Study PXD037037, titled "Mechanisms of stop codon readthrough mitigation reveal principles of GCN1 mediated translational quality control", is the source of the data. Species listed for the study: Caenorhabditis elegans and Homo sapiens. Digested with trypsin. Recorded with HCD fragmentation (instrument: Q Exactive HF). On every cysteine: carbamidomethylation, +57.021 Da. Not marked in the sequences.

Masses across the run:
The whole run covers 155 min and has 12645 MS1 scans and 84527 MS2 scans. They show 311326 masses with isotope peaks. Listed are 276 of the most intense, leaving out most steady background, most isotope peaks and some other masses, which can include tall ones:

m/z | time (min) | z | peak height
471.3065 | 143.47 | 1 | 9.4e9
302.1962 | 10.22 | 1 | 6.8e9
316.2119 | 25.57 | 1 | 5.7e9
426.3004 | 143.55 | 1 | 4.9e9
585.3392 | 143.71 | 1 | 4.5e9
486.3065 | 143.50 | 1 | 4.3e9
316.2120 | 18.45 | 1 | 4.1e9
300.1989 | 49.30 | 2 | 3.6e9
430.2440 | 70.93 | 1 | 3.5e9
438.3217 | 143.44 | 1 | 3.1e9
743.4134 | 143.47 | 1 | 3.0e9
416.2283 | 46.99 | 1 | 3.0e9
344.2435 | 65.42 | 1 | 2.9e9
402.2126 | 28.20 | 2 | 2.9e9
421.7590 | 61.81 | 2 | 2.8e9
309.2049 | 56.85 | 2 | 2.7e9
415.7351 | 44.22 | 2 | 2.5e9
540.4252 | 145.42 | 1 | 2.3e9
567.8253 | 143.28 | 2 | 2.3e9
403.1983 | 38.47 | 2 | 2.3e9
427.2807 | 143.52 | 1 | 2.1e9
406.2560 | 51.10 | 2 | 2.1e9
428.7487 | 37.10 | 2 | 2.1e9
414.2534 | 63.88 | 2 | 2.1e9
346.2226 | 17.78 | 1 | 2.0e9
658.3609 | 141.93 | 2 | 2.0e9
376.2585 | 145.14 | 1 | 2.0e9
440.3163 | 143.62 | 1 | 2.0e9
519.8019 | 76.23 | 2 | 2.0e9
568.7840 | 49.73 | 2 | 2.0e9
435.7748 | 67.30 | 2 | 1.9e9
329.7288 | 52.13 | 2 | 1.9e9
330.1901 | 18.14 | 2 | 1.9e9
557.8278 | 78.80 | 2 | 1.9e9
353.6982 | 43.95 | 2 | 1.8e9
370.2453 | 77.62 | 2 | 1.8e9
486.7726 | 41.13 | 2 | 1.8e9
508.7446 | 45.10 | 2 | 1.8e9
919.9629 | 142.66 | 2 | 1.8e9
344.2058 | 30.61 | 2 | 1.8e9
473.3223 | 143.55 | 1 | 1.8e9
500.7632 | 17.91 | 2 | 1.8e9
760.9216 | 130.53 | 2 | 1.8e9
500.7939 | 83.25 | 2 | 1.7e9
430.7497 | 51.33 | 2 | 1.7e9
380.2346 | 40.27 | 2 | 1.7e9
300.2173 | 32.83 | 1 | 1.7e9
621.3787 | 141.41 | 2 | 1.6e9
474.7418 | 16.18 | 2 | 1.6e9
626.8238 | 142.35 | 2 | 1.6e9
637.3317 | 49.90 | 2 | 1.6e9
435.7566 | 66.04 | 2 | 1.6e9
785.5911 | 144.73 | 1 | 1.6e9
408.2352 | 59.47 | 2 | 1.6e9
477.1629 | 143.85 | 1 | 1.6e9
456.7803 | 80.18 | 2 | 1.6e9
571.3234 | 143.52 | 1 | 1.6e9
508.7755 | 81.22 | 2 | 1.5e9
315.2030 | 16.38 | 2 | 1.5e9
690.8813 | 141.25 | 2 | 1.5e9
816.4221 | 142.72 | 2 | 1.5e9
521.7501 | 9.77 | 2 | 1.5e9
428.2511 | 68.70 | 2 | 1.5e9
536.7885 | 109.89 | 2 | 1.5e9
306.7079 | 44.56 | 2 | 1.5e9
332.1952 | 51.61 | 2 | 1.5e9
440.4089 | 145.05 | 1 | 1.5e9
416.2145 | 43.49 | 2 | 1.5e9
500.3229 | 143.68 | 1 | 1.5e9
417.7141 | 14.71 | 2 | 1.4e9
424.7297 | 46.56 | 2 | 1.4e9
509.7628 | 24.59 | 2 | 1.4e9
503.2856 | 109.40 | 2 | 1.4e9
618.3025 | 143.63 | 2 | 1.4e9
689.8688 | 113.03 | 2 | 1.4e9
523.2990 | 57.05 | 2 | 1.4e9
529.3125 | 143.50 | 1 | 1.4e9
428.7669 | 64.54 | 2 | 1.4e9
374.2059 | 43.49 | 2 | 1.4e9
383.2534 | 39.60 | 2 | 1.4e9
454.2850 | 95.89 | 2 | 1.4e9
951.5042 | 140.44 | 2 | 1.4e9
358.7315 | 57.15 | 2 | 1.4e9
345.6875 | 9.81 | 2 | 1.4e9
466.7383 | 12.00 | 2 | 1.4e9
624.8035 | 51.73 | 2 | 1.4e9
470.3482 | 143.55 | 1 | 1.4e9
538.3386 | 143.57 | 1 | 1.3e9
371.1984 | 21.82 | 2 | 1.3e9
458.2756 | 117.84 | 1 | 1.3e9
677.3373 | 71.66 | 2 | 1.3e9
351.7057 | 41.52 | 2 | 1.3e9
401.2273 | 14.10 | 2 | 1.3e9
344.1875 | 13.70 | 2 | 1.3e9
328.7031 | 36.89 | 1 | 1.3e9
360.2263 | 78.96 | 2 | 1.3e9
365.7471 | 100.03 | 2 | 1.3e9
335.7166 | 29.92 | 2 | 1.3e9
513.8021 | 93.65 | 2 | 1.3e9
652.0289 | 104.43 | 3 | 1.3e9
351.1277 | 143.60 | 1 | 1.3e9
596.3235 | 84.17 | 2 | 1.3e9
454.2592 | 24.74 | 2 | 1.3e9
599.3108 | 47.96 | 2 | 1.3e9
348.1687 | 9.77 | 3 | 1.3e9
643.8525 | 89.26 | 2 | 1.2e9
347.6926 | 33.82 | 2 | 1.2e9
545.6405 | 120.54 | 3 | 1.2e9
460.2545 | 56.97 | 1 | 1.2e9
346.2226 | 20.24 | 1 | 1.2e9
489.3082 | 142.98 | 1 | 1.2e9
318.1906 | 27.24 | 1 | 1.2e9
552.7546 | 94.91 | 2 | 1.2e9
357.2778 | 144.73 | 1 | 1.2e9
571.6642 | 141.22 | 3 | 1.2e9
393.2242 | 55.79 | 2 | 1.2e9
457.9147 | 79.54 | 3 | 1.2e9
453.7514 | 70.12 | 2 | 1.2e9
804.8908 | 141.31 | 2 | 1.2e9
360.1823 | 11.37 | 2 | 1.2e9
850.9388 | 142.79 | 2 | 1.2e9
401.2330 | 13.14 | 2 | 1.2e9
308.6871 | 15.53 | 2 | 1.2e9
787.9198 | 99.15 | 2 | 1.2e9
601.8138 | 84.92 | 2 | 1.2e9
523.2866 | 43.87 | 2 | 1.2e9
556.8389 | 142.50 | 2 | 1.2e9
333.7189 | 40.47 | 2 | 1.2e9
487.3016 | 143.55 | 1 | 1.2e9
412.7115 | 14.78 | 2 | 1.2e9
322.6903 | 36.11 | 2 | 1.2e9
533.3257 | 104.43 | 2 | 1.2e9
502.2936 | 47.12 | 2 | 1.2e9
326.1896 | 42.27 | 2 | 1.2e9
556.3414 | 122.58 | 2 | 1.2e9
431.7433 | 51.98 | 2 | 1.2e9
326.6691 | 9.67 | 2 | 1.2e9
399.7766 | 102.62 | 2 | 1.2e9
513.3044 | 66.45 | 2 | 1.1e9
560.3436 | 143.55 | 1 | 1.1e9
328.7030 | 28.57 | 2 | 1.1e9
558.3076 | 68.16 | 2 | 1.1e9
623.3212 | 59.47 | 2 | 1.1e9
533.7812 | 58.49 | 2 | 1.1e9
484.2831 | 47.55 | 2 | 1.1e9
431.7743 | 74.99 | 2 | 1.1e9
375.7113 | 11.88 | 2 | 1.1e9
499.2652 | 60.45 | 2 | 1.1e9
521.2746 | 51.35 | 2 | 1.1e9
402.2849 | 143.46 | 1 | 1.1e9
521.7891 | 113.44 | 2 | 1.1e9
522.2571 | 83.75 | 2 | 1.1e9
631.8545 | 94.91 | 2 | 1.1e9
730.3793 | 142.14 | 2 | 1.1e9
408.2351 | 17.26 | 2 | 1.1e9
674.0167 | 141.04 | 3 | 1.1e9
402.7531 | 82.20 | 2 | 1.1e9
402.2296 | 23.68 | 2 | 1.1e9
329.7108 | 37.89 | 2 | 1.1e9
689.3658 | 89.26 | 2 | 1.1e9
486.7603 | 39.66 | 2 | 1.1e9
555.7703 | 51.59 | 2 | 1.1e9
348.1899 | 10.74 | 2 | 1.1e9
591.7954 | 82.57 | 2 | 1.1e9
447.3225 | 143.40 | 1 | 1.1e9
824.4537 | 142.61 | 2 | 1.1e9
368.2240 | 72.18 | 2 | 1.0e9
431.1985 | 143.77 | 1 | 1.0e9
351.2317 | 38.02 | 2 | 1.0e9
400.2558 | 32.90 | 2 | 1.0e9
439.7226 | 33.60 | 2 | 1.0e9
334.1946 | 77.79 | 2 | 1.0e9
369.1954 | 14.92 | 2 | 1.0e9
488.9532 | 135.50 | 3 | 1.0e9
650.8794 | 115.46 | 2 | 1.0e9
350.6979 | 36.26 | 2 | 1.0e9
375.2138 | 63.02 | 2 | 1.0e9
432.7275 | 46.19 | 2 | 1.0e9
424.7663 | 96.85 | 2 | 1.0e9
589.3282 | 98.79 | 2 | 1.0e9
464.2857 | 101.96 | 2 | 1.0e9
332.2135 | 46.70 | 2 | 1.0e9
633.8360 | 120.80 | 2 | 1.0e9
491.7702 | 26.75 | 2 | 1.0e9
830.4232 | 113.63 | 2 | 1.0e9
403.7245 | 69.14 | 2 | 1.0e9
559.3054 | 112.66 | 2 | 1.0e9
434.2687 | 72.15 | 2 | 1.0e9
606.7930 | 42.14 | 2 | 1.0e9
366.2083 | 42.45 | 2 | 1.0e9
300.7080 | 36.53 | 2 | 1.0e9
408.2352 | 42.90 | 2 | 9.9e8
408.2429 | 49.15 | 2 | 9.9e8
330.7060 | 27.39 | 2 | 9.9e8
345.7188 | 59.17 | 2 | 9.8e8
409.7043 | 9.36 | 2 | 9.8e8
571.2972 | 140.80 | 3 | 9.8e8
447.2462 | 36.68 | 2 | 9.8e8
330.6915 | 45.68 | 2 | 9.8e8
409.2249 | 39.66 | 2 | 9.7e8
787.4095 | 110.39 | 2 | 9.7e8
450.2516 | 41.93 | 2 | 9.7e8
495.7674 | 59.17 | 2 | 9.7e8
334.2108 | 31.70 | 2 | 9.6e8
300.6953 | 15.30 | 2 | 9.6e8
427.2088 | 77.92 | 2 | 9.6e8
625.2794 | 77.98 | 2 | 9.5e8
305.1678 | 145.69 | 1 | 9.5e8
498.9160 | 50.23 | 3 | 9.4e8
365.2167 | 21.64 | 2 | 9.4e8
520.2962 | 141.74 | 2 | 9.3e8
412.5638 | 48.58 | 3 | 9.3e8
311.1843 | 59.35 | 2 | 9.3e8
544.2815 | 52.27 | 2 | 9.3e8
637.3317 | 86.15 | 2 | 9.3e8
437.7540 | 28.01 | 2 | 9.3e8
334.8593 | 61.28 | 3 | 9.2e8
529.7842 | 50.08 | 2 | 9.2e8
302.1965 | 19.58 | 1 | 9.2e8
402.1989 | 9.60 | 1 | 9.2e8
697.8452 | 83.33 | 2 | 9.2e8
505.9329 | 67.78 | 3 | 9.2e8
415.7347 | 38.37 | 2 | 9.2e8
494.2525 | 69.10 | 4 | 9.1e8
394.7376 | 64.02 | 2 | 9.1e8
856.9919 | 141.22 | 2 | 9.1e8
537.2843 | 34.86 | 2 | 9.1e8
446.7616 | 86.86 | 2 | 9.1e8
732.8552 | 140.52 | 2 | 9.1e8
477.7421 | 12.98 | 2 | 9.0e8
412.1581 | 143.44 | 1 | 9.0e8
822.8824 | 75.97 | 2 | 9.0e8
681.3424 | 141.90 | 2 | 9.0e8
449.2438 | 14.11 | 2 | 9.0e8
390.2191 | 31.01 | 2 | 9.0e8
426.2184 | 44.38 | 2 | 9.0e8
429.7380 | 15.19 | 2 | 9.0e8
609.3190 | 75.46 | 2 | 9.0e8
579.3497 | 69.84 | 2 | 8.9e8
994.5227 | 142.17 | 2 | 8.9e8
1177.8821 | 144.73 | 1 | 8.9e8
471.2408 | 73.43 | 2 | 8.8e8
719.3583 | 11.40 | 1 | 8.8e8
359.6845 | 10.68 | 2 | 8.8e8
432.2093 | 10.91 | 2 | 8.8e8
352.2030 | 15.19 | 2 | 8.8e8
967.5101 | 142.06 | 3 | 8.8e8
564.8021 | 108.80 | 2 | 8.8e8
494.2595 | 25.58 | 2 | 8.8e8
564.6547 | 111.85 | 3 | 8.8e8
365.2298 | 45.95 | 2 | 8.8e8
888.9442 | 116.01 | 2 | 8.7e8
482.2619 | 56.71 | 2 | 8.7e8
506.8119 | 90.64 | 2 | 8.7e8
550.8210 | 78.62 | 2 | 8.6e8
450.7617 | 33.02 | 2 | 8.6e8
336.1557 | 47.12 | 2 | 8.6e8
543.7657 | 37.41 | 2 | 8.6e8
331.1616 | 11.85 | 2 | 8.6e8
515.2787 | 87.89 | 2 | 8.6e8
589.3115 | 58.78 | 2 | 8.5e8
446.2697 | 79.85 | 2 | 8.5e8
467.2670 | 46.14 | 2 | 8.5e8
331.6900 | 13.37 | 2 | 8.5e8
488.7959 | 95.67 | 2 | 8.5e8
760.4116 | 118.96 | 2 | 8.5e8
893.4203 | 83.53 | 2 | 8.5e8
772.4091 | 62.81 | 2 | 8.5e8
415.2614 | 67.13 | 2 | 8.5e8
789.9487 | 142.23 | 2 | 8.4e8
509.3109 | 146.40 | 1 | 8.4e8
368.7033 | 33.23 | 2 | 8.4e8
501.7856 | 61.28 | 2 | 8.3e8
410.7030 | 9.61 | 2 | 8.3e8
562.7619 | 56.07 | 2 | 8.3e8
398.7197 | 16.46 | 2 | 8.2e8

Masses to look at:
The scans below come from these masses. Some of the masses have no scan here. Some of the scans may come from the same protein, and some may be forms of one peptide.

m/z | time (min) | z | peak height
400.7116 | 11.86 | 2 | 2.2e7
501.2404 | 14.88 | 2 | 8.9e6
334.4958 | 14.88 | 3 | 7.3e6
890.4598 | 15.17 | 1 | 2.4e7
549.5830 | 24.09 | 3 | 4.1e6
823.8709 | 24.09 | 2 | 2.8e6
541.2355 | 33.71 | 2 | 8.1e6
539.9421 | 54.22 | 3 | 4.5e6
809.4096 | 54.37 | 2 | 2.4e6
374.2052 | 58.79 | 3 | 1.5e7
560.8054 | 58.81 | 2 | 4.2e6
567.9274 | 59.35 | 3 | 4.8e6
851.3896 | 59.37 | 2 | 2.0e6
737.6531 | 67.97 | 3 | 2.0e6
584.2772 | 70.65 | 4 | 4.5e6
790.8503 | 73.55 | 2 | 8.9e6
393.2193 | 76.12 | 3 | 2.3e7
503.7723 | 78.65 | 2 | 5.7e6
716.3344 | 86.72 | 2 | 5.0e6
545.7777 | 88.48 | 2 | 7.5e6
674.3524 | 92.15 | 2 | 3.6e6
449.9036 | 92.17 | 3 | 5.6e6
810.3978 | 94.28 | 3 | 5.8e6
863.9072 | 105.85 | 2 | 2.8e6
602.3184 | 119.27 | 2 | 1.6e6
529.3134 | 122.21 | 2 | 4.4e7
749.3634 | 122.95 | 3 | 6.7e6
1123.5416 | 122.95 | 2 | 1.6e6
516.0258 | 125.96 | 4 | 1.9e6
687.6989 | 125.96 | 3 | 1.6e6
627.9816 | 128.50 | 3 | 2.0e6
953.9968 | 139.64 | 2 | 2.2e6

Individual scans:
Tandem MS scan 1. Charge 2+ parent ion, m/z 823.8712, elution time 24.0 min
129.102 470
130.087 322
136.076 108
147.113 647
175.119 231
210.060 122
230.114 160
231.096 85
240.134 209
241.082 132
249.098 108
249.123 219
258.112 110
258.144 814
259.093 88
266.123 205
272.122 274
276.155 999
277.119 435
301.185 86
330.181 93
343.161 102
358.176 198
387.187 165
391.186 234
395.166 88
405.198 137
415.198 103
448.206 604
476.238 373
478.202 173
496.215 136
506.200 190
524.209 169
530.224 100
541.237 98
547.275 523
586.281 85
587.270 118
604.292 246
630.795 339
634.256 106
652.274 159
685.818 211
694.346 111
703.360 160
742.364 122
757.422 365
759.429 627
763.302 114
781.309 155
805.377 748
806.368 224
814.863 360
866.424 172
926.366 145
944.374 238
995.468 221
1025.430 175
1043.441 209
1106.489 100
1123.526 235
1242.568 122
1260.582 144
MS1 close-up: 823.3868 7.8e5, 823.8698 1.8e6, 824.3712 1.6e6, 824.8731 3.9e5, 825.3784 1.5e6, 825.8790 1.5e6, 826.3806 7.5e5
Peaks accounted for:
147.11 → y1
276.16 → y2
405.20 → y3
476.24 → y4
604.29 → y5
703.36 → y6
866.42 → y7
995.47 → y8
1123.53 → y9
1260.58 → y10
630.80 → y10 2+
259.09 → b2
524.21 → b4
652.27 → b5
781.31 → b6
944.37 → b7
1043.44 → b8
129.10 → y1-H2O
130.09 → y1-NH3
258.14 → y2-H2O
387.19 → y3-H2O
586.28 → y5-H2O
587.27 → y5-NH3
1106.49 → y9-NH3
1242.57 → y10-H2O
685.82 → y11-H2O 2+
241.08 → b2-H2O
506.20 → b4-H2O
634.26 → b5-H2O
763.30 → b6-H2O
926.37 → b7-H2O
1025.43 → b8-H2O
231.10 → a2
496.22 → a4
814.86 → p-H2O 2+
266.12 → internal QH
395.17 → internal EQH
136.08 → imm(Y)
Interpretation: EEQHQEYVQAEEK, probability 99%
Source protein: SnoaL-like domain-containing protein (CELE_Y48E1C.4, Q8I0Z3)

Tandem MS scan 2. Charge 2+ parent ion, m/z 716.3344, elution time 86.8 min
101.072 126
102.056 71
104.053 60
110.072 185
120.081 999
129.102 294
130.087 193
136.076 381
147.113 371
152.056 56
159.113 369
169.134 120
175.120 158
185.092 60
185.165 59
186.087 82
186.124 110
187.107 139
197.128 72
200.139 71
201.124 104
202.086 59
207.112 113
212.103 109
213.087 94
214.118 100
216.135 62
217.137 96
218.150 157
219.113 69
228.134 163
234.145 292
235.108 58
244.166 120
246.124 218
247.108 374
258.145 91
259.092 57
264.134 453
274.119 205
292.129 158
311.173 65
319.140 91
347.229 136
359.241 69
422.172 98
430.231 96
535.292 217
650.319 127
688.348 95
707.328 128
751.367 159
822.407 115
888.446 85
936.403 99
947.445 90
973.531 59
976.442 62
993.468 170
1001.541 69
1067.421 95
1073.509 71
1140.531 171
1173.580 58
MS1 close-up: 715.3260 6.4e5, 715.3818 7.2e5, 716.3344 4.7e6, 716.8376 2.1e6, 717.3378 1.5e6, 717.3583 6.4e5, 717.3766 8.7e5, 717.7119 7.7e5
Peaks accounted for:
147.11 → y1
234.15 → y2
347.23 → y3
535.29 → y5
650.32 → y6
751.37 → y7
822.41 → y8
993.47 → y10
1140.53 → y11
292.13 → b2
129.10 → y1-H2O
130.09 → y1-NH3
216.14 → y2-H2O
976.44 → y10-NH3
274.12 → b2-H2O
422.17 → b3-NH3
1067.42 → b10-H2O
101.07 → a1
264.13 → a2
707.33 → p-H2O 2+
186.09 → internal NA
201.12 → internal LS
319.14 → internal FGN
104.05 → imm(M)
120.08 → imm(F)
136.08 → imm(Y)
Interpretation: QYFGNATDGMLSK, probability 99%
Source protein: Mitochondrial chaperone BCS1 (bcs-1, Q20755)

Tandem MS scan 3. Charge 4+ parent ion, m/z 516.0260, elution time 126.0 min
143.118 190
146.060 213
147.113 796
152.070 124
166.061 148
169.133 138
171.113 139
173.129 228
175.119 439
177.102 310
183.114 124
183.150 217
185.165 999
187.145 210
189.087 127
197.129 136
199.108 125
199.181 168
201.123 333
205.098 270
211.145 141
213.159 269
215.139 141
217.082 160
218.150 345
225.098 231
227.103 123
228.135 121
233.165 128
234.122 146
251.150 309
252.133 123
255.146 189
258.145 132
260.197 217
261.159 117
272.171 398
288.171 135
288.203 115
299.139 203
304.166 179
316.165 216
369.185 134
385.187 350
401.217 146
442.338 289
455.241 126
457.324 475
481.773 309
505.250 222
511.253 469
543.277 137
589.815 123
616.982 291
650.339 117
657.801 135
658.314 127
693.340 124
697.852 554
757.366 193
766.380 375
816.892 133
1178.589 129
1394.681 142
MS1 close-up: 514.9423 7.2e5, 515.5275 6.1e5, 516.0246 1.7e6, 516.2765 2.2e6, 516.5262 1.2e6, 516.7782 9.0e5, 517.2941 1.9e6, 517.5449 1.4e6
Peaks accounted for:
147.11 → y1
218.15 → y2
481.77 → y8 2+
589.82 → y10 2+
1394.68 → y12
697.85 → y12 2+
766.38 → y13 2+
511.25 → y13 3+
616.98 → y16 3+
213.16 → b2
201.12 → y2-NH3
757.37 → y13-H2O 2+
185.17 → a2
304.17 → internal VGF
455.24 → internal GFLH
Interpretation: IVGFLHSETDLVRDFNAK, probability 90%
Source protein: DUF4476 domain-containing protein (CELE_R148.3, Q8ITY8)

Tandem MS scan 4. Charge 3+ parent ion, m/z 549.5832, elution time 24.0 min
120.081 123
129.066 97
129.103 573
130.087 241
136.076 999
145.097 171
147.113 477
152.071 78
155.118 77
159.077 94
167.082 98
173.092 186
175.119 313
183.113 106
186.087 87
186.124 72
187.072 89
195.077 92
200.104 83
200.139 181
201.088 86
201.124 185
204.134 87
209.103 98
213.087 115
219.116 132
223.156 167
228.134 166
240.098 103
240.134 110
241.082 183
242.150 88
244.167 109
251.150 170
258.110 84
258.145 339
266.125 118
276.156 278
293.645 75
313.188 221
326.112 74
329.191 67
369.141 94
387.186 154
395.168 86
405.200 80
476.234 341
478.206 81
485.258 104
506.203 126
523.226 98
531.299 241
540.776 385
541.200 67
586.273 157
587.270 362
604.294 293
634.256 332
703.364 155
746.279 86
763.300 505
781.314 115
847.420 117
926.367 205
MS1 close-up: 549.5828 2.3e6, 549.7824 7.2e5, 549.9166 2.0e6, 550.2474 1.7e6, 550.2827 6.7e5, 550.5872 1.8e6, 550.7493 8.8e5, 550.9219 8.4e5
Same neutral mass as scan 1, in a different charge state and at about the same time. Recurring here: that scan's b6, y1, y2, y3, y4, y5 and y6.
Peaks accounted for:
147.11 → y1
276.16 → y2
405.20 → y3
476.23 → y4
604.29 → y5
703.36 → y6
781.31 → b6
129.10 → y1-H2O
130.09 → y1-NH3
258.15 → y2-H2O
387.19 → y3-H2O
587.27 → y5-NH3
293.65 → y5-H2O 2+
241.08 → b2-H2O
369.14 → b3-H2O
506.20 → b4-H2O
634.26 → b5-H2O
763.30 → b6-H2O
926.37 → b7-H2O
173.09 → internal AE-CO
200.10 → internal QA
200.14 → internal VQ-CO
201.09 → internal AE
228.13 → internal VQ
240.10 → internal EQ-H2O
258.11 → internal EQ
266.13 → internal QH
395.17 → internal EQH
523.23 → internal EQHQ
136.08 → imm(Y)
Interpretation: EEQHQEYVQAEEK, probability 99%
Source protein: SnoaL-like domain-containing protein (CELE_Y48E1C.4, Q8I0Z3)

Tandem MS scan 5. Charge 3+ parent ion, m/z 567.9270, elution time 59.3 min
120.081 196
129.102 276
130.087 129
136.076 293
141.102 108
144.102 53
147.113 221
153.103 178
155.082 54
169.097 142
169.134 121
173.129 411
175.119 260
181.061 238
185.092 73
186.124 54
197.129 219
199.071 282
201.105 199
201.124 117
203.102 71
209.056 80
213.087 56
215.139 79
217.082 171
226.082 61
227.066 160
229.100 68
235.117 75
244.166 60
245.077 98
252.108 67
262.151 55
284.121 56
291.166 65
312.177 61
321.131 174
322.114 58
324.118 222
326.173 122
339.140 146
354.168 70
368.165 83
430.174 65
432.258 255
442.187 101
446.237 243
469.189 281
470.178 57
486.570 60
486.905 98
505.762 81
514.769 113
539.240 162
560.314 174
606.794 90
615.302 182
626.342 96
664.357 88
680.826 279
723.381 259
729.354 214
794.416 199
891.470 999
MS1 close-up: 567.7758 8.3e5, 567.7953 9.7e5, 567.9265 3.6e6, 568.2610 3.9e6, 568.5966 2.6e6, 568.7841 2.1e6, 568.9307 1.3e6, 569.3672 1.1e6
Peaks accounted for:
175.12 → y1
262.15 → y2
432.26 → y4
560.31 → y5
723.38 → y6
794.42 → y7
891.47 → y8
446.24 → y8 2+
514.77 → y9 2+
615.30 → y11 2+
680.83 → y12 2+
729.35 → y13 2+
486.57 → y13 3+
245.08 → b2
505.76 → y9-H2O 2+
606.79 → y11-NH3 2+
227.07 → b2-H2O
324.12 → b3-H2O
217.08 → a2
141.10 → internal PA-CO
169.10 → internal PA
173.13 → internal LS-CO
185.09 → internal DP-CO
201.11 → internal PM-CO
201.12 → internal LS
213.09 → internal DP
229.10 → internal PM
235.12 → internal HP
252.11 → internal NH
321.13 → internal SNH-H2O
339.14 → internal SNH
430.17 → internal PMSN
136.08 → imm(Y)
486.91 → y13 3+ isotope
Interpretation: EDPMSNHPAYQGLSR, probability 99%
Source protein: Mitochondrial chaperone BCS1 (bcs-1, Q20755)

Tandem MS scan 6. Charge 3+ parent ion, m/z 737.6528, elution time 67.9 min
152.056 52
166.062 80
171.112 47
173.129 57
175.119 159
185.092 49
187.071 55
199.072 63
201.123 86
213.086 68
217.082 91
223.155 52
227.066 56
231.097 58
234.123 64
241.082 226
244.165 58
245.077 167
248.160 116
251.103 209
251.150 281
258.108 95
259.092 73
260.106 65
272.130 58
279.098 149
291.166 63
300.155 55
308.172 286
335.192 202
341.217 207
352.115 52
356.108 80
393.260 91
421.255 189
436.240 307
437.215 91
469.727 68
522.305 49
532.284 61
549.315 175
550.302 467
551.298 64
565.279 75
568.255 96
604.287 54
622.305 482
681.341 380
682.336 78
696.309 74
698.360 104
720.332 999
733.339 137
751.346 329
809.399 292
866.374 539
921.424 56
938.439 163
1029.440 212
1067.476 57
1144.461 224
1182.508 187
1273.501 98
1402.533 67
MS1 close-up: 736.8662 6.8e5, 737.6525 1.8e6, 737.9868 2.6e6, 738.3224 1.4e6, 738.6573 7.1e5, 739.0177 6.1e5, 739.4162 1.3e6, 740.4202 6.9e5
Peaks accounted for:
248.16 → y2
335.19 → y3
436.24 → y4
565.28 → y5
622.31 → y6
751.35 → y7
866.37 → y8
1029.44 → y9
1144.46 → y10
1273.50 → y11
251.15 → b2
308.17 → b3
421.26 → b4
550.30 → b5
681.34 → b6
809.40 → b7
938.44 → b8
469.73 → b8 2+
1067.48 → b9
1182.51 → b10
604.29 → y6-H2O
733.34 → y7-H2O
532.28 → b5-H2O
223.16 → a2
393.26 → a4
522.31 → a5
171.11 → internal GI
187.07 → internal EG
213.09 → internal ET-H2O
217.08 → internal ED-CO
227.07 → internal ED-H2O
231.10 → internal ET
241.08 → internal EE-H2O
245.08 → internal ED
251.10 → internal DY-CO
258.11 → internal QE
259.09 → internal EE
260.11 → internal MQ
279.10 → internal DY
300.16 → internal GIE
437.22 → internal HGIE
Interpretation: IHGIEMQEEDYDEGETSTK, probability 99%
Source protein: Coiled-coil domain-containing protein 12 (ccdc-12, Q95XJ1)

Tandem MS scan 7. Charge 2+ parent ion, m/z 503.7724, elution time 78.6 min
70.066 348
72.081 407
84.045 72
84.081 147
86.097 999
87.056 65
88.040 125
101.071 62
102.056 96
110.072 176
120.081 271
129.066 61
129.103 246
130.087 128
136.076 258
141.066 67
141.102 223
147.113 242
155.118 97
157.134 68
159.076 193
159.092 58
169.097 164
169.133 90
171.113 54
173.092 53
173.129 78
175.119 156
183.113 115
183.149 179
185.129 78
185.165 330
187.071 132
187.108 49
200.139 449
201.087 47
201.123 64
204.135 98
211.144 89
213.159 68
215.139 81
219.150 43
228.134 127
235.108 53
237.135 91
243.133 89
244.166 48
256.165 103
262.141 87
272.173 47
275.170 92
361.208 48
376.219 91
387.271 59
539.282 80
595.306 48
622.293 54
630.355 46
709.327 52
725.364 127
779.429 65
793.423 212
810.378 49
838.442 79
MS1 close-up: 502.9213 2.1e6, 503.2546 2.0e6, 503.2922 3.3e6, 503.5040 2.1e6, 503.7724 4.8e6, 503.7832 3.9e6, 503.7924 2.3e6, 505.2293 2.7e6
Peaks accounted for:
147.11 → y1
204.14 → y2
275.17 → y3
376.22 → y4
539.28 → y5
725.36 → y6
838.44 → y7
169.10 → b2
129.10 → y1-H2O
130.09 → y1-NH3
187.11 → y2-NH3
141.10 → a2
70.07 → imm(P)
84.08 → imm(K-NH3)
86.10 → imm(L/I)
136.08 → imm(Y)
159.09 → imm(W)
Interpretation: APLWYTAGK, probability 99%
Source protein: Ectonucleotide pyrophosphatase/phosphodiesterase family member 6 (CELE_T03G6.3, Q22129)

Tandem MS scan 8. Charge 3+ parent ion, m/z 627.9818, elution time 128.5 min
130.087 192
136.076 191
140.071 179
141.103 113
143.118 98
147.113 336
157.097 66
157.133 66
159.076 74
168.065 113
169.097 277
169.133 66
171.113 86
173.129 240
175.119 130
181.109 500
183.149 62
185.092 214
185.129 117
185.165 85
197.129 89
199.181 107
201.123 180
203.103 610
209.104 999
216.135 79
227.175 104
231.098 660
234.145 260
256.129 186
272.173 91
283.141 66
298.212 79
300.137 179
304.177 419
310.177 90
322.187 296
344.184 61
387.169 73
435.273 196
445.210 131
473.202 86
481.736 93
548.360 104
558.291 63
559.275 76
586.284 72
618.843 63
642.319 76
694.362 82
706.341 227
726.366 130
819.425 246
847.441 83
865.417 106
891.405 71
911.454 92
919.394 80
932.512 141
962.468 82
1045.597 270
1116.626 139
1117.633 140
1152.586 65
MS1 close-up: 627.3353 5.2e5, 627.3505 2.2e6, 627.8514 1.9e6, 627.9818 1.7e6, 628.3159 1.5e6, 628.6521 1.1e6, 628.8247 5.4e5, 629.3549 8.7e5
Peaks accounted for:
147.11 → y1
310.18 → y2
911.45 → y7
1152.59 → y9
642.32 → y10 2+
726.37 → y12 2+
231.10 → b2
344.18 → b3
130.09 → y1-NH3
694.36 → y12-CH4SO 2+
203.10 → a2
256.13 → internal SPA
300.14 → internal PAM
387.17 → internal SPAM
136.08 → imm(Y)
Interpretation: TELSPAMIQGHFLM(ox)YK, probability 98%
Source protein: Mitochondrial chaperone BCS1 (bcs-1, Q20755)

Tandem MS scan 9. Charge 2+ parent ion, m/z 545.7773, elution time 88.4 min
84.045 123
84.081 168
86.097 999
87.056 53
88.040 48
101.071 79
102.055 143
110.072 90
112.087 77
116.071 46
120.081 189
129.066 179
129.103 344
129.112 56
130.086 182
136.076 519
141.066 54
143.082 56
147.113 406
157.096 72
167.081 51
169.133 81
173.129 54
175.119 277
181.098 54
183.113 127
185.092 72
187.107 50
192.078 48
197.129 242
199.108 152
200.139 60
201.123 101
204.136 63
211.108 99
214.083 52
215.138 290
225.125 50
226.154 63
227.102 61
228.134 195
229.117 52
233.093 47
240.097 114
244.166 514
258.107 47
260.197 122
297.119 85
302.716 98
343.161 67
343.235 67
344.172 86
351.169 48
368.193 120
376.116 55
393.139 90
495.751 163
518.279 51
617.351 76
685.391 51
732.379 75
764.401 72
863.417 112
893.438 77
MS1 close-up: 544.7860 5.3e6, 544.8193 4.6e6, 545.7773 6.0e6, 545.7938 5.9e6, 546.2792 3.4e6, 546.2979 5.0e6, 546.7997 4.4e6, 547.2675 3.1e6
Peaks accounted for:
147.11 → y1
260.20 → y2
518.28 → y4
617.35 → y5
732.38 → y6
863.42 → y7
228.13 → b2
129.10 → y1-H2O
130.09 → y1-NH3
211.11 → b2-NH3
200.14 → a2
84.05 → imm(E-H2O)
84.08 → imm(K-NH3)
86.10 → imm(L/I)
87.06 → imm(N)
88.04 → imm(D)
102.06 → imm(E)
Interpretation: LNMDVEELK, probability 99%
Source protein: DUF4476 domain-containing protein (CELE_R148.3, Q8ITY8)

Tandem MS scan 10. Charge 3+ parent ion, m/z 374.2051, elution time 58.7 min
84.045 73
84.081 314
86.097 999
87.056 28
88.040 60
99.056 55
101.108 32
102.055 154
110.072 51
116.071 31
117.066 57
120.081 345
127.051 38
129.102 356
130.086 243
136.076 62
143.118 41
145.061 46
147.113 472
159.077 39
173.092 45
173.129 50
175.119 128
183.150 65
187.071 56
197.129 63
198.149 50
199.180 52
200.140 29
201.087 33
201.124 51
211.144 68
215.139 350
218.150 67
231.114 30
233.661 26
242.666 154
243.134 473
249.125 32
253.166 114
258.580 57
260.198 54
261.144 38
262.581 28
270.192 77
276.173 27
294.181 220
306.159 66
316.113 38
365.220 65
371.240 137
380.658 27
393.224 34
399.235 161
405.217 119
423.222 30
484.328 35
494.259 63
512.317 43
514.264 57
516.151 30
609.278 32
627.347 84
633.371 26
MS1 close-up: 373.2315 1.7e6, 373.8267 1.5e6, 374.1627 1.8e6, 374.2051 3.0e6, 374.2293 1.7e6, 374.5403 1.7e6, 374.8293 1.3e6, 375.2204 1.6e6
Peaks accounted for:
147.11 → y1
294.18 → y2
423.22 → y3
494.26 → y4
270.19 → b2
399.24 → b3
512.32 → b4
627.35 → b5
129.10 → y1-H2O
130.09 → y1-NH3
276.17 → y2-H2O
405.22 → y3-H2O
253.17 → b2-NH3
371.24 → a3
484.33 → a4
159.08 → internal DA-CO
173.09 → internal AE-CO
187.07 → internal DA
201.09 → internal AE
215.14 → internal EL-CO
243.13 → internal EL
316.11 → internal DAE
514.26 → internal RELD
84.05 → imm(E-H2O)
84.08 → imm(K-NH3)
86.10 → imm(L/I)
88.04 → imm(D)
101.11 → imm(K)
102.06 → imm(E)
120.08 → imm(F)
Interpretation: IRELDAEFK, probability 99%
Source protein: DUF4476 domain-containing protein (CELE_R148.3, Q8ITY8)

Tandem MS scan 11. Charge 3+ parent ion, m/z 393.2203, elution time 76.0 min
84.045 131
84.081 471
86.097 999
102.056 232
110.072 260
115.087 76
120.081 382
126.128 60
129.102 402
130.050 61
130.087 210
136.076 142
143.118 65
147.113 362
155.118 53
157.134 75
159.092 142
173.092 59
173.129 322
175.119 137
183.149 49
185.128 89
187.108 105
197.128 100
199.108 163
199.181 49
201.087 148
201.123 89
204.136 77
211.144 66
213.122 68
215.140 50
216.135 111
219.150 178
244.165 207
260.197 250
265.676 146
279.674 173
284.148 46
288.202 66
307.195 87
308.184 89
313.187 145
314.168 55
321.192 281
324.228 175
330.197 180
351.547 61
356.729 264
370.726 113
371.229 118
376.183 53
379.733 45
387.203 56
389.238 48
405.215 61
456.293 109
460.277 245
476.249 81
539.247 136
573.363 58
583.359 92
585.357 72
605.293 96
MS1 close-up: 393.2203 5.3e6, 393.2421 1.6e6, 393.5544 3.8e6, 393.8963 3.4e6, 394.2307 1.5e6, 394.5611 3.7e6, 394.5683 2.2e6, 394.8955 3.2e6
Peaks accounted for:
147.11 → y1
260.20 → y2
389.24 → y3
460.28 → y4
573.36 → y5
405.22 → b3
476.25 → b4
605.29 → b5
129.10 → y1-H2O
130.09 → y1-NH3
371.23 → y3-H2O
387.20 → b3-H2O
84.05 → imm(E-H2O)
84.08 → imm(K-NH3)
86.10 → imm(L/I)
102.06 → imm(E)
120.08 → imm(F)
Interpretation: KFEAEIAELK, probability 99%
Source protein: DUF4476 domain-containing protein (CELE_R148.3, Q8ITY8)

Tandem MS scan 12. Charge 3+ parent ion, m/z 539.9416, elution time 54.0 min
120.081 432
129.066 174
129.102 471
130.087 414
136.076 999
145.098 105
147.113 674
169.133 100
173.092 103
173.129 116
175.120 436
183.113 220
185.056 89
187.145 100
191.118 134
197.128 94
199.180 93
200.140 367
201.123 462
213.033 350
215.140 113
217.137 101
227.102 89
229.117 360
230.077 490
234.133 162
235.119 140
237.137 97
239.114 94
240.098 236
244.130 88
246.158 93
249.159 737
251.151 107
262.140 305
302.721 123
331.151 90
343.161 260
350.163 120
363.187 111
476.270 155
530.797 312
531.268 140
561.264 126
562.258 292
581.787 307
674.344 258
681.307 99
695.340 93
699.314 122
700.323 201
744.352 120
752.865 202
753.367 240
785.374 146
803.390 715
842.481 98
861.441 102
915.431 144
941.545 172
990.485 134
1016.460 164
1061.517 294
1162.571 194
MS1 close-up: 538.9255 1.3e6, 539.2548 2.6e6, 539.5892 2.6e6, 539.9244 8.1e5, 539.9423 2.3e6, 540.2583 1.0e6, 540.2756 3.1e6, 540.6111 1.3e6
Peaks accounted for:
147.11 → y1
262.14 → y2
363.19 → y3
476.27 → y4
861.44 → y7
990.49 → y8
1061.52 → y9
531.27 → y9 2+
1162.57 → y10
581.79 → y10 2+
752.87 → y13 2+
229.12 → b2
343.16 → b3
129.10 → y1-H2O
130.09 → y1-NH3
244.13 → y2-H2O
173.09 → y3-H2O 2+
744.35 → y13-NH3 2+
201.12 → a2
753.37 → y13 2+ isotope
Interpretation: IDNLTAENRDLTDK, probability 99%
Source protein: DUF4476 domain-containing protein (CELE_R148.3, Q8ITY8)

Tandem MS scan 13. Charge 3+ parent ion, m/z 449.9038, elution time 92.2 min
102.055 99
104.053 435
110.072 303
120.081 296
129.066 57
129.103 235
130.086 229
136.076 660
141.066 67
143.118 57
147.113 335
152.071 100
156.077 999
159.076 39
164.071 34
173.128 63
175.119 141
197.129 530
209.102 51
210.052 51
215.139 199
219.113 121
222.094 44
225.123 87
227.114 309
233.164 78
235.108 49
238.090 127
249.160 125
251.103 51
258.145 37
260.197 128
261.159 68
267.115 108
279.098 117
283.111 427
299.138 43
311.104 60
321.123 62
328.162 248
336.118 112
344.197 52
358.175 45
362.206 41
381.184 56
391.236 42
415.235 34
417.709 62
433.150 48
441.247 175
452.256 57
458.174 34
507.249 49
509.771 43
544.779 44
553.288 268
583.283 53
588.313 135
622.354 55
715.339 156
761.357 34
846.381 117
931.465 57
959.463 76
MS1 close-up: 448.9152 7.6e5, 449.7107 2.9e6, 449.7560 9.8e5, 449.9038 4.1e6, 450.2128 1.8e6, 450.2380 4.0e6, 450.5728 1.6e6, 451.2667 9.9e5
Peaks accounted for:
147.11 → y1
260.20 → y2
391.24 → y3
452.26 → y7 2+
509.77 → y8 2+
553.29 → y9 2+
129.10 → y1-H2O
130.09 → y1-NH3
544.78 → y9-NH3 2+
225.12 → b2-H2O
583.28 → b5-H2O
102.06 → a1
215.14 → a2
104.05 → imm(M)
Interpretation: ELSDRLNEMLK, probability 99%
Source protein: DUF4476 domain-containing protein (CELE_R148.3, Q8ITY8)

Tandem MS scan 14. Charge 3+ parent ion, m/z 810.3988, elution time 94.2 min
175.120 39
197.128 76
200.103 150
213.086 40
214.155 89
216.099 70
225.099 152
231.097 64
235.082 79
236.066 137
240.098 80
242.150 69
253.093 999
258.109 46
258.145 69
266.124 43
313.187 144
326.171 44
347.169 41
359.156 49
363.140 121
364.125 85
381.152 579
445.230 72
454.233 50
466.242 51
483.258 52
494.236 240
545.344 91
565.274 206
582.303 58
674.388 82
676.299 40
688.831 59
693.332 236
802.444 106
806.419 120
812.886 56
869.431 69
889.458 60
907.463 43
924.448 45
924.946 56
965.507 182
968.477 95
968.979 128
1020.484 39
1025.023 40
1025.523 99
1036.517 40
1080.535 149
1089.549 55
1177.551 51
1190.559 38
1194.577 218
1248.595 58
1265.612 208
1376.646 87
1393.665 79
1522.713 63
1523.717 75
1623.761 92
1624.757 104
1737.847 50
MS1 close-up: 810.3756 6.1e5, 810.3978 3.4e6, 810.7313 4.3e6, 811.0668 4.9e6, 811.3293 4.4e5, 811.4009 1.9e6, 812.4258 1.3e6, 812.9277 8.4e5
Peaks accounted for:
545.34 → y4
674.39 → y5
802.44 → y6
965.51 → y7
483.26 → y7 2+
1080.54 → y8
1194.58 → y9
1265.61 → y10
1393.67 → y11
1522.71 → y12
1623.76 → y13
968.48 → y16 2+
1025.02 → y17 2+
253.09 → b2
381.15 → b3
494.24 → b4
565.27 → b5
693.33 → b6
347.17 → b6 2+
806.42 → b7
907.46 → b8
454.23 → b8 2+
1036.52 → b9
258.15 → y2-H2O
1177.55 → y9-NH3
1248.60 → y10-NH3
1376.65 → y11-NH3
688.83 → y11-NH3 2+
924.45 → y15-NH3 2+
235.08 → b2-H2O
363.14 → b3-H2O
364.13 → b3-NH3
676.30 → b6-NH3
889.46 → b8-H2O
445.23 → b8-H2O 2+
225.10 → a2
466.24 → a4
200.10 → internal AQ
213.09 → internal TE-H2O
214.16 → internal QI-CO
231.10 → internal TE
240.10 → internal EQ-H2O
242.15 → internal QI
258.11 → internal EQ
266.12 → internal HQ
313.19 → internal QIA
359.16 → internal TEQ
924.95 → y15-NH3 2+ isotope
968.98 → y16 2+ isotope
1523.72 → y12 isotope
1624.76 → y13 isotope
Interpretation: DHQIAQLTEQANDYQERLEK, probability 99%
Source protein: DUF4476 domain-containing protein (CELE_R148.3, Q8ITY8)

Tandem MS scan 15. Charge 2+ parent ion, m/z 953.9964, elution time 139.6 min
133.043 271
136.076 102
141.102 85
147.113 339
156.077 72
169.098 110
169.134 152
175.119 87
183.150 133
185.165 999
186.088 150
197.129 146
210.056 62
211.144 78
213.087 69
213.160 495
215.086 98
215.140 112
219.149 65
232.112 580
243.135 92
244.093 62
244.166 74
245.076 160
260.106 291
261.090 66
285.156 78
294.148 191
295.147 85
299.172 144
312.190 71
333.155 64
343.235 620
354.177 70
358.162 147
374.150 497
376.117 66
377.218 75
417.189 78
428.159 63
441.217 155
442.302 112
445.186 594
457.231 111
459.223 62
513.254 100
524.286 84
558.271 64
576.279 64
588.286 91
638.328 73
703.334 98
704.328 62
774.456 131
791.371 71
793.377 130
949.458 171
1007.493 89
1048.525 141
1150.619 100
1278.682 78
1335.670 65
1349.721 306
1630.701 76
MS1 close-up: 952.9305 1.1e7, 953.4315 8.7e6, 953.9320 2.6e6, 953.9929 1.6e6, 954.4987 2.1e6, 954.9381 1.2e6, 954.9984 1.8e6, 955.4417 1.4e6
Peaks accounted for:
147.11 → y1
343.24 → y3
442.30 → y4
774.46 → y7
1150.62 → y10
1278.68 → y11
1349.72 → y12
260.11 → b2
374.15 → b3
445.19 → b4
558.27 → b5
428.16 → b4-NH3
133.04 → a1
232.11 → a2
417.19 → a4
169.13 → internal VP-CO
186.09 → internal NA
197.13 → internal VP
285.16 → internal VNA
299.17 → internal NAI
333.16 → internal GQF
136.08 → imm(Y)
Interpretation: CVNAIAQYNVGQFVPVK, probability 99%
Source protein: F-actin-capping protein subunit alpha (cap-1, P34685)

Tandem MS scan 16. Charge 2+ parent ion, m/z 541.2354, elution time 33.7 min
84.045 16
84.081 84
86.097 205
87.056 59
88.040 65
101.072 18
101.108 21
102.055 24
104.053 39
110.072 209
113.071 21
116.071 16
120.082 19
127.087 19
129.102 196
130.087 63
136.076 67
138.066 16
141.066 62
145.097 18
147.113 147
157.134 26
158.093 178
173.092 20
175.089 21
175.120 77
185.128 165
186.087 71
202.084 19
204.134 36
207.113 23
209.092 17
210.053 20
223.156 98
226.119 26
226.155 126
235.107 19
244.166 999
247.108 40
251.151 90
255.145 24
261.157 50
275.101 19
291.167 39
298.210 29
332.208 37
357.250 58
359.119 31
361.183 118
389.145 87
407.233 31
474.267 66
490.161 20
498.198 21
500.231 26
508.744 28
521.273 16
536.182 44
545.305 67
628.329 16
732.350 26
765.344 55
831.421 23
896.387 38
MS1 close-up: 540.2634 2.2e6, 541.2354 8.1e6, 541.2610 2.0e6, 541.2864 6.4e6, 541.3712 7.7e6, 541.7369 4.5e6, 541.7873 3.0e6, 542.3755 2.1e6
Peaks accounted for:
147.11 → y1
244.17 → y2
407.23 → y3
521.27 → y4
765.34 → y6
896.39 → y7
186.09 → b2
129.10 → y1-H2O
130.09 → y1-NH3
226.16 → y2-H2O
87.06 → a1
158.09 → a2
359.12 → internal DEN
490.16 → internal MDEN
84.05 → imm(E-H2O)
84.08 → imm(K-NH3)
88.04 → imm(D)
101.11 → imm(K)
102.06 → imm(E)
104.05 → imm(M)
136.08 → imm(Y)
Interpretation: NAMDENYPK, probability 99%
Source protein: DUF3810 domain-containing protein (C23H3.2, H2KYX4)

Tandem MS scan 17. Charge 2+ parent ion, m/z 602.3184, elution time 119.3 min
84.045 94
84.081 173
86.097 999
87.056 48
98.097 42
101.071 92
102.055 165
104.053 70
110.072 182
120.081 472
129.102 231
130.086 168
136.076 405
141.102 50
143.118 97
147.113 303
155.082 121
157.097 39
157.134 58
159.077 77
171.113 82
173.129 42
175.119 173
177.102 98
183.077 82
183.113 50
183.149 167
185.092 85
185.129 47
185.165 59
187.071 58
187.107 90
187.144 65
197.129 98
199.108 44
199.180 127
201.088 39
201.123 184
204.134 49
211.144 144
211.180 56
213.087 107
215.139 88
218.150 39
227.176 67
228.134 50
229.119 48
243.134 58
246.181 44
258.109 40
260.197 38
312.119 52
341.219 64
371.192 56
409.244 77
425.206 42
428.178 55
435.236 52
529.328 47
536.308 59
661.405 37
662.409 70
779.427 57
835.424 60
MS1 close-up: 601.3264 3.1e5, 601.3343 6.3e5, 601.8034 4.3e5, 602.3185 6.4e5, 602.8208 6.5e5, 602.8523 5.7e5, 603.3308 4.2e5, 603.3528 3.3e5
Peaks accounted for:
147.11 → y1
246.18 → y2
409.24 → y3
779.43 → y6
183.08 → b2
312.12 → b3
425.21 → b4
129.10 → y1-H2O
130.09 → y1-NH3
84.05 → a1
155.08 → a2
371.19 → internal LEQ
84.08 → imm(K-NH3)
86.10 → imm(L/I)
101.07 → imm(Q)
102.06 → imm(E)
136.08 → imm(Y)
Interpretation: (pyro)-QAELEQIYVK, probability 99%
Source protein: DUF4476 domain-containing protein (CELE_R148.3, Q8ITY8)

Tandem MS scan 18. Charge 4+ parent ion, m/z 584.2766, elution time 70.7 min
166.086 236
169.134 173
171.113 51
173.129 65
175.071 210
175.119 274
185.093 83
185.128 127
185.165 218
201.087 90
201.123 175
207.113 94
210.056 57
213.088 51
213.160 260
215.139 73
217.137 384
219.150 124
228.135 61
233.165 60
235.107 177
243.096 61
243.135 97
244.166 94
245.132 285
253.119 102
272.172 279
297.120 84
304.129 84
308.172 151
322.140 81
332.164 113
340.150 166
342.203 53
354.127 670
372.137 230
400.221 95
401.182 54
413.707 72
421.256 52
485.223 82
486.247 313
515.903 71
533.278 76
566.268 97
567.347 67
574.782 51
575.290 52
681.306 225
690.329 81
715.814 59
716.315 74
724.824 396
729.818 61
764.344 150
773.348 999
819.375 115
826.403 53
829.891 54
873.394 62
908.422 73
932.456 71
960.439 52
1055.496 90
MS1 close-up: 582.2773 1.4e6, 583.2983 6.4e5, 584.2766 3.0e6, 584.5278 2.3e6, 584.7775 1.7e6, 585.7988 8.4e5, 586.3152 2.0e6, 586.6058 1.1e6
Peaks accounted for:
175.12 → y1
400.22 → y6 2+
486.25 → y8 2+
681.31 → y12 2+
724.82 → y13 2+
773.35 → y14 2+
515.90 → y14 3+
829.89 → y15 2+
960.44 → y18 2+
185.13 → b2
715.81 → y13-H2O 2+
716.32 → y13-NH3 2+
764.34 → y14-H2O 2+
Interpretation: IAETSSSLPSSGMDGDRSHMLR, probability 90%
Source protein: K Homology domain-containing protein (imph-1, K8FE02)

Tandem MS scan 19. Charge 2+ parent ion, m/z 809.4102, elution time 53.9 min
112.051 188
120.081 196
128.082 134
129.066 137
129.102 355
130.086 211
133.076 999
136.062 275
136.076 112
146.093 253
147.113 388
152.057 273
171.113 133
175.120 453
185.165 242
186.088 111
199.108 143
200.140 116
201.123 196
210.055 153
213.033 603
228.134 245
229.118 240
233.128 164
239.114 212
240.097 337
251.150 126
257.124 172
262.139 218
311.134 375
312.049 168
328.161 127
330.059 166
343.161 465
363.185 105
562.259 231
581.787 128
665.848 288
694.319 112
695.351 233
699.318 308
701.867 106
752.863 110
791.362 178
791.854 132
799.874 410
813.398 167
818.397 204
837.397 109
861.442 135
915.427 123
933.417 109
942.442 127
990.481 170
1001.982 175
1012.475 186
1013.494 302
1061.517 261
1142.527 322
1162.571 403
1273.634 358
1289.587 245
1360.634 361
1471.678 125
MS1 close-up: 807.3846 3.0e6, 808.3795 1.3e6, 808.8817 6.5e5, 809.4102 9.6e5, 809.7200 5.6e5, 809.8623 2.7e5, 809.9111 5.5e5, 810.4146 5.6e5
The same neutral mass as scan 12, in a different charge state and at about the same time. Shared peaks include that scan's y2, y3, y7, y8, y9, y10, y10 2+ and y13 2+.
Peaks accounted for:
147.11 → y1
262.14 → y2
363.19 → y3
861.44 → y7
990.48 → y8
1061.52 → y9
1162.57 → y10
581.79 → y10 2+
695.35 → y12 2+
752.86 → y13 2+
229.12 → b2
343.16 → b3
129.10 → y1-H2O
130.09 → y1-NH3
201.12 → a2
Interpretation: IDNLTAENRDLTDK, probability 99%
Source protein: DUF4476 domain-containing protein (CELE_R148.3, Q8ITY8)

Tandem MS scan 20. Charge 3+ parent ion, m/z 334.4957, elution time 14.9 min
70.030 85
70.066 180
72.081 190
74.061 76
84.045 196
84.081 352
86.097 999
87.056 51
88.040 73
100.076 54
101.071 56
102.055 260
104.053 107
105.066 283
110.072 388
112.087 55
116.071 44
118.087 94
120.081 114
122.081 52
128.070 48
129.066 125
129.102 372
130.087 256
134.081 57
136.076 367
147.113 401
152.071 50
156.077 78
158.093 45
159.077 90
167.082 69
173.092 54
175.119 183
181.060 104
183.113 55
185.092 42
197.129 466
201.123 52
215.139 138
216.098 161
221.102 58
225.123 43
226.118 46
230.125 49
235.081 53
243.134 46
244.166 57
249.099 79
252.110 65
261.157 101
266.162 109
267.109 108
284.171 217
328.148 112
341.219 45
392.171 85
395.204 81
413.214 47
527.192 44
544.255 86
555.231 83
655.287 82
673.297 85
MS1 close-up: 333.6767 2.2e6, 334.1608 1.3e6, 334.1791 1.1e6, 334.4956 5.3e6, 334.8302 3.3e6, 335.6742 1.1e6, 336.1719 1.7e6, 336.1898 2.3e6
Peaks accounted for:
147.11 → y1
74.06 → y1 2+
284.17 → y2
413.21 → y3
544.26 → y4
673.30 → y5
216.10 → b2
129.10 → y1-H2O
130.09 → y1-NH3
266.16 → y2-H2O
395.20 → y3-H2O
655.29 → y5-H2O
328.15 → y5-H2O 2+
527.19 → internal EMEH
84.05 → imm(E-H2O)
84.08 → imm(K-NH3)
86.10 → imm(L/I)
101.07 → imm(Q)
102.06 → imm(E)
104.05 → imm(M)
110.07 → imm(H)
Interpretation: SQIEMEHK, probability 99%
Source protein: DUF4476 domain-containing protein (CELE_R148.3, Q8ITY8)

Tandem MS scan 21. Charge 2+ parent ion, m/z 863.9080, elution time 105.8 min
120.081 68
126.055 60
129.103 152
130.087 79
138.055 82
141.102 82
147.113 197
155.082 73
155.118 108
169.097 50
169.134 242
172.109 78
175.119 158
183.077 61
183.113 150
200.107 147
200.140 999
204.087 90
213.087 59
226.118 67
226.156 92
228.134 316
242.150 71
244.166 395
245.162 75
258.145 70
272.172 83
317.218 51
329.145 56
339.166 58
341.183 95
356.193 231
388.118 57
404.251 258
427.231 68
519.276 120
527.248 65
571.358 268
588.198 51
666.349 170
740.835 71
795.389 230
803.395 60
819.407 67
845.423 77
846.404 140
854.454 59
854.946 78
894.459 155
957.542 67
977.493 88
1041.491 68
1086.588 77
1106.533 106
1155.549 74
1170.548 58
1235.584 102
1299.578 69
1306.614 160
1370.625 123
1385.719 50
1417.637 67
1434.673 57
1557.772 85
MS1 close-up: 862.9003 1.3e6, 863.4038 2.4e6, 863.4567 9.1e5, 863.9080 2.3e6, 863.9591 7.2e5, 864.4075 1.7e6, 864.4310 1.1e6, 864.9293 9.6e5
Peaks accounted for: no assignments
Interpretation: unidentified
Part of the spectrum fits: NIQAEEM(ox)VEFDSGIK (2+), giving y1 147.11, b2 228.13, y3 317.22, b3 356.19, y4 404.25, b4 427.23, y5 519.28, y6 666.35, y7 795.39, y8 894.46, y9 1041.49, y11 1299.58

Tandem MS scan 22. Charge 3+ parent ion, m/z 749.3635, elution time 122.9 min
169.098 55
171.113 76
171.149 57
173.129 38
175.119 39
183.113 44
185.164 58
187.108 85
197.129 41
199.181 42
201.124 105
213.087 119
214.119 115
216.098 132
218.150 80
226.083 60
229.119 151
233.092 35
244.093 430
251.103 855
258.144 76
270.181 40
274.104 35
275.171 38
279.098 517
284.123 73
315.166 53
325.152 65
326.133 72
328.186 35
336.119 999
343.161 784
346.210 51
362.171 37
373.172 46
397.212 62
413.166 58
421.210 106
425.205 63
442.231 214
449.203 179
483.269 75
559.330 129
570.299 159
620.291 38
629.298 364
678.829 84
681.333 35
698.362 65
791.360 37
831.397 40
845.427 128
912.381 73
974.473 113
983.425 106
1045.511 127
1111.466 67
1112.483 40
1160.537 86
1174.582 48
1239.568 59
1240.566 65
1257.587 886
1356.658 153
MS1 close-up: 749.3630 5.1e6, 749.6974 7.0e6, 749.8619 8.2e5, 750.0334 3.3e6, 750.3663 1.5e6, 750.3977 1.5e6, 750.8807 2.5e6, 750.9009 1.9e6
Peaks accounted for:
275.17 → y2
346.21 → y3
483.27 → y4
570.30 → y5
698.36 → y6
845.43 → y7
974.47 → y8
1045.51 → y9
1160.54 → y10
1257.59 → y11
629.30 → y11 2+
1356.66 → y12
678.83 → y12 2+
279.10 → b2
336.12 → b3
449.20 → b4
791.36 → b7
258.14 → y2-NH3
681.33 → y6-NH3
1239.57 → y11-H2O
1240.57 → y11-NH3
620.29 → y11-H2O 2+
251.10 → a2
421.21 → a4
171.11 → internal GL
197.13 → internal VP
201.12 → internal EV-CO
213.09 → internal PD
214.12 → internal VN
216.10 → internal QS
226.08 → internal NE-H2O
229.12 → internal EV
244.09 → internal NE
270.18 → internal GLV
284.12 → internal PDA
325.15 → internal VNE-H2O
328.19 → internal EVV
343.16 → internal VNE
413.17 → internal PDAE
442.23 → internal VNEV
Interpretation: DYGLVNEVVPDAEFQSHAQK, probability 99%
Source protein: Delta(3),Delta(2)-enoyl-CoA isomerase (ech-4, Q09603)

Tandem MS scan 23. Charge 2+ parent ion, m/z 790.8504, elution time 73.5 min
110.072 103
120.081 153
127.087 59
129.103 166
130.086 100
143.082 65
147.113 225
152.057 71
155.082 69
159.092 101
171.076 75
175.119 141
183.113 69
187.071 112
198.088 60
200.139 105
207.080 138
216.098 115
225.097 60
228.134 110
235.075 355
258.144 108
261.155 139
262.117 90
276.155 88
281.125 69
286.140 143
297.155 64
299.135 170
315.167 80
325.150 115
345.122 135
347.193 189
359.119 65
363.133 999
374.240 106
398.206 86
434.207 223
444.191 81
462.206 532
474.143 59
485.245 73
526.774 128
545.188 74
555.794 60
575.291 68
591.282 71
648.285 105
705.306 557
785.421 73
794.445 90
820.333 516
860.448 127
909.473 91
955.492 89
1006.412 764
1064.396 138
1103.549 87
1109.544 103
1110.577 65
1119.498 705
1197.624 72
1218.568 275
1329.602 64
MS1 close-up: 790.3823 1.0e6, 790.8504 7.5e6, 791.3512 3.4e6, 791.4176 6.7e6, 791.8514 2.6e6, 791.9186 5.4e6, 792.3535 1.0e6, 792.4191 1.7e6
Peaks accounted for:
147.11 → y1
276.16 → y2
347.19 → y3
648.29 → y6
705.31 → y7
820.33 → y8
1006.41 → y9
1218.57 → y11
235.08 → b2
363.13 → b3
462.21 → b4
575.29 → b5
129.10 → y1-H2O
130.09 → y1-NH3
258.14 → y2-H2O
1329.60 → y12-NH3
171.08 → b2-CH4SO
299.14 → b3-CH4SO
345.12 → b3-H2O
398.21 → b4-CH4SO
444.19 → b4-H2O
207.08 → a2
434.21 → a4
187.07 → internal GE
198.09 → internal SQ-H2O
200.14 → internal QV-CO
216.10 → internal SQ
228.13 → internal QV
297.16 → internal SQV-H2O
315.17 → internal SQV
359.12 → internal DGGE
159.09 → imm(W)
Interpretation: M(ox)SQVLWDGGEDAEK, probability 99%
Source protein: Dehydrogenase/reductase SDR family member 4 (dhrs-4, G5EGA6)

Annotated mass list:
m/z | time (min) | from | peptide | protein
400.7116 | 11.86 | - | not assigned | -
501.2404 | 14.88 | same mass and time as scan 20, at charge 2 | SQIEMEHK | DUF4476 domain-containing protein (Q8ITY8)
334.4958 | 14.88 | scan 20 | SQIEMEHK | DUF4476 domain-containing protein (Q8ITY8)
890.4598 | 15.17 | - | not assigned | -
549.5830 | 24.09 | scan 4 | EEQHQEYVQAEEK | SnoaL-like domain-containing protein (Q8I0Z3)
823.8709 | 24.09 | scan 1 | EEQHQEYVQAEEK | SnoaL-like domain-containing protein (Q8I0Z3)
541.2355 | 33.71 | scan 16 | NAMDENYPK | C23H3.2
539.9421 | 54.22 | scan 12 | IDNLTAENRDLTDK | DUF4476 domain-containing protein (Q8ITY8)
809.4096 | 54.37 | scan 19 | IDNLTAENRDLTDK | DUF4476 domain-containing protein (Q8ITY8)
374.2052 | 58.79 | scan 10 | IRELDAEFK | DUF4476 domain-containing protein (Q8ITY8)
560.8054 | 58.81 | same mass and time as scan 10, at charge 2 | IRELDAEFK | DUF4476 domain-containing protein (Q8ITY8)
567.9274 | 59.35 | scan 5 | EDPMSNHPAYQGLSR | bcs-1
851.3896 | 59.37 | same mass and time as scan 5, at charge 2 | EDPMSNHPAYQGLSR | bcs-1
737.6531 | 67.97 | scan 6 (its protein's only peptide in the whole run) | IHGIEMQEEDYDEGETSTK | ccdc-12 (rests on one peptide)
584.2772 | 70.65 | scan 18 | IAETSSSLPSSGMDGDRSHMLR | imph-1
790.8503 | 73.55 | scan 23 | M(ox)SQVLWDGGEDAEK | dhrs-4
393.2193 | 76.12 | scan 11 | KFEAEIAELK | DUF4476 domain-containing protein (Q8ITY8)
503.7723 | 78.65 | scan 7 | APLWYTAGK | Ectonucleotide pyrophosphatase/phosphodiesterase family member 6 (Q22129)
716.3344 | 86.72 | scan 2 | QYFGNATDGMLSK | bcs-1
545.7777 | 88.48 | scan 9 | LNMDVEELK | DUF4476 domain-containing protein (Q8ITY8)
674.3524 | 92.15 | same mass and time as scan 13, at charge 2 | ELSDRLNEMLK | DUF4476 domain-containing protein (Q8ITY8)
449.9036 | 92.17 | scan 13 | ELSDRLNEMLK | DUF4476 domain-containing protein (Q8ITY8)
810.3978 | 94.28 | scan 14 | DHQIAQLTEQANDYQERLEK | DUF4476 domain-containing protein (Q8ITY8)
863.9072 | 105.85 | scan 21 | not assigned | -
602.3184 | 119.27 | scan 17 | (pyro)-QAELEQIYVK | DUF4476 domain-containing protein (Q8ITY8)
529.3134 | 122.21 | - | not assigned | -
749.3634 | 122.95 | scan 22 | DYGLVNEVVPDAEFQSHAQK | ech-4
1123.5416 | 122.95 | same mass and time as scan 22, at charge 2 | DYGLVNEVVPDAEFQSHAQK | ech-4
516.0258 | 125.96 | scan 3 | IVGFLHSETDLVRDFNAK | DUF4476 domain-containing protein (Q8ITY8)
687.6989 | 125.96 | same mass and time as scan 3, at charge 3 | IVGFLHSETDLVRDFNAK | DUF4476 domain-containing protein (Q8ITY8)
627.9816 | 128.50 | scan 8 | TELSPAMIQGHFLM(ox)YK | bcs-1
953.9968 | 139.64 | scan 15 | CVNAIAQYNVGQFVPVK | cap-1

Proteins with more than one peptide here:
- Scans 2, 5 and 8: 3 peptides of Mitochondrial chaperone BCS1 (bcs-1, Q20755). These scans cover residues 312-326, 371-383 and 410-425 of its 442 residues.
- Scans 3, 9, 10, 11, 12, 13, 14, 17, 19 and 20: 9 peptides of DUF4476 domain-containing protein (CELE_R148.3, Q8ITY8). These scans cover residues 136-153, 628-647, 684-707, 788-797, 828-835, 859-869, 913-921 and 941-949 of its 1130 residues.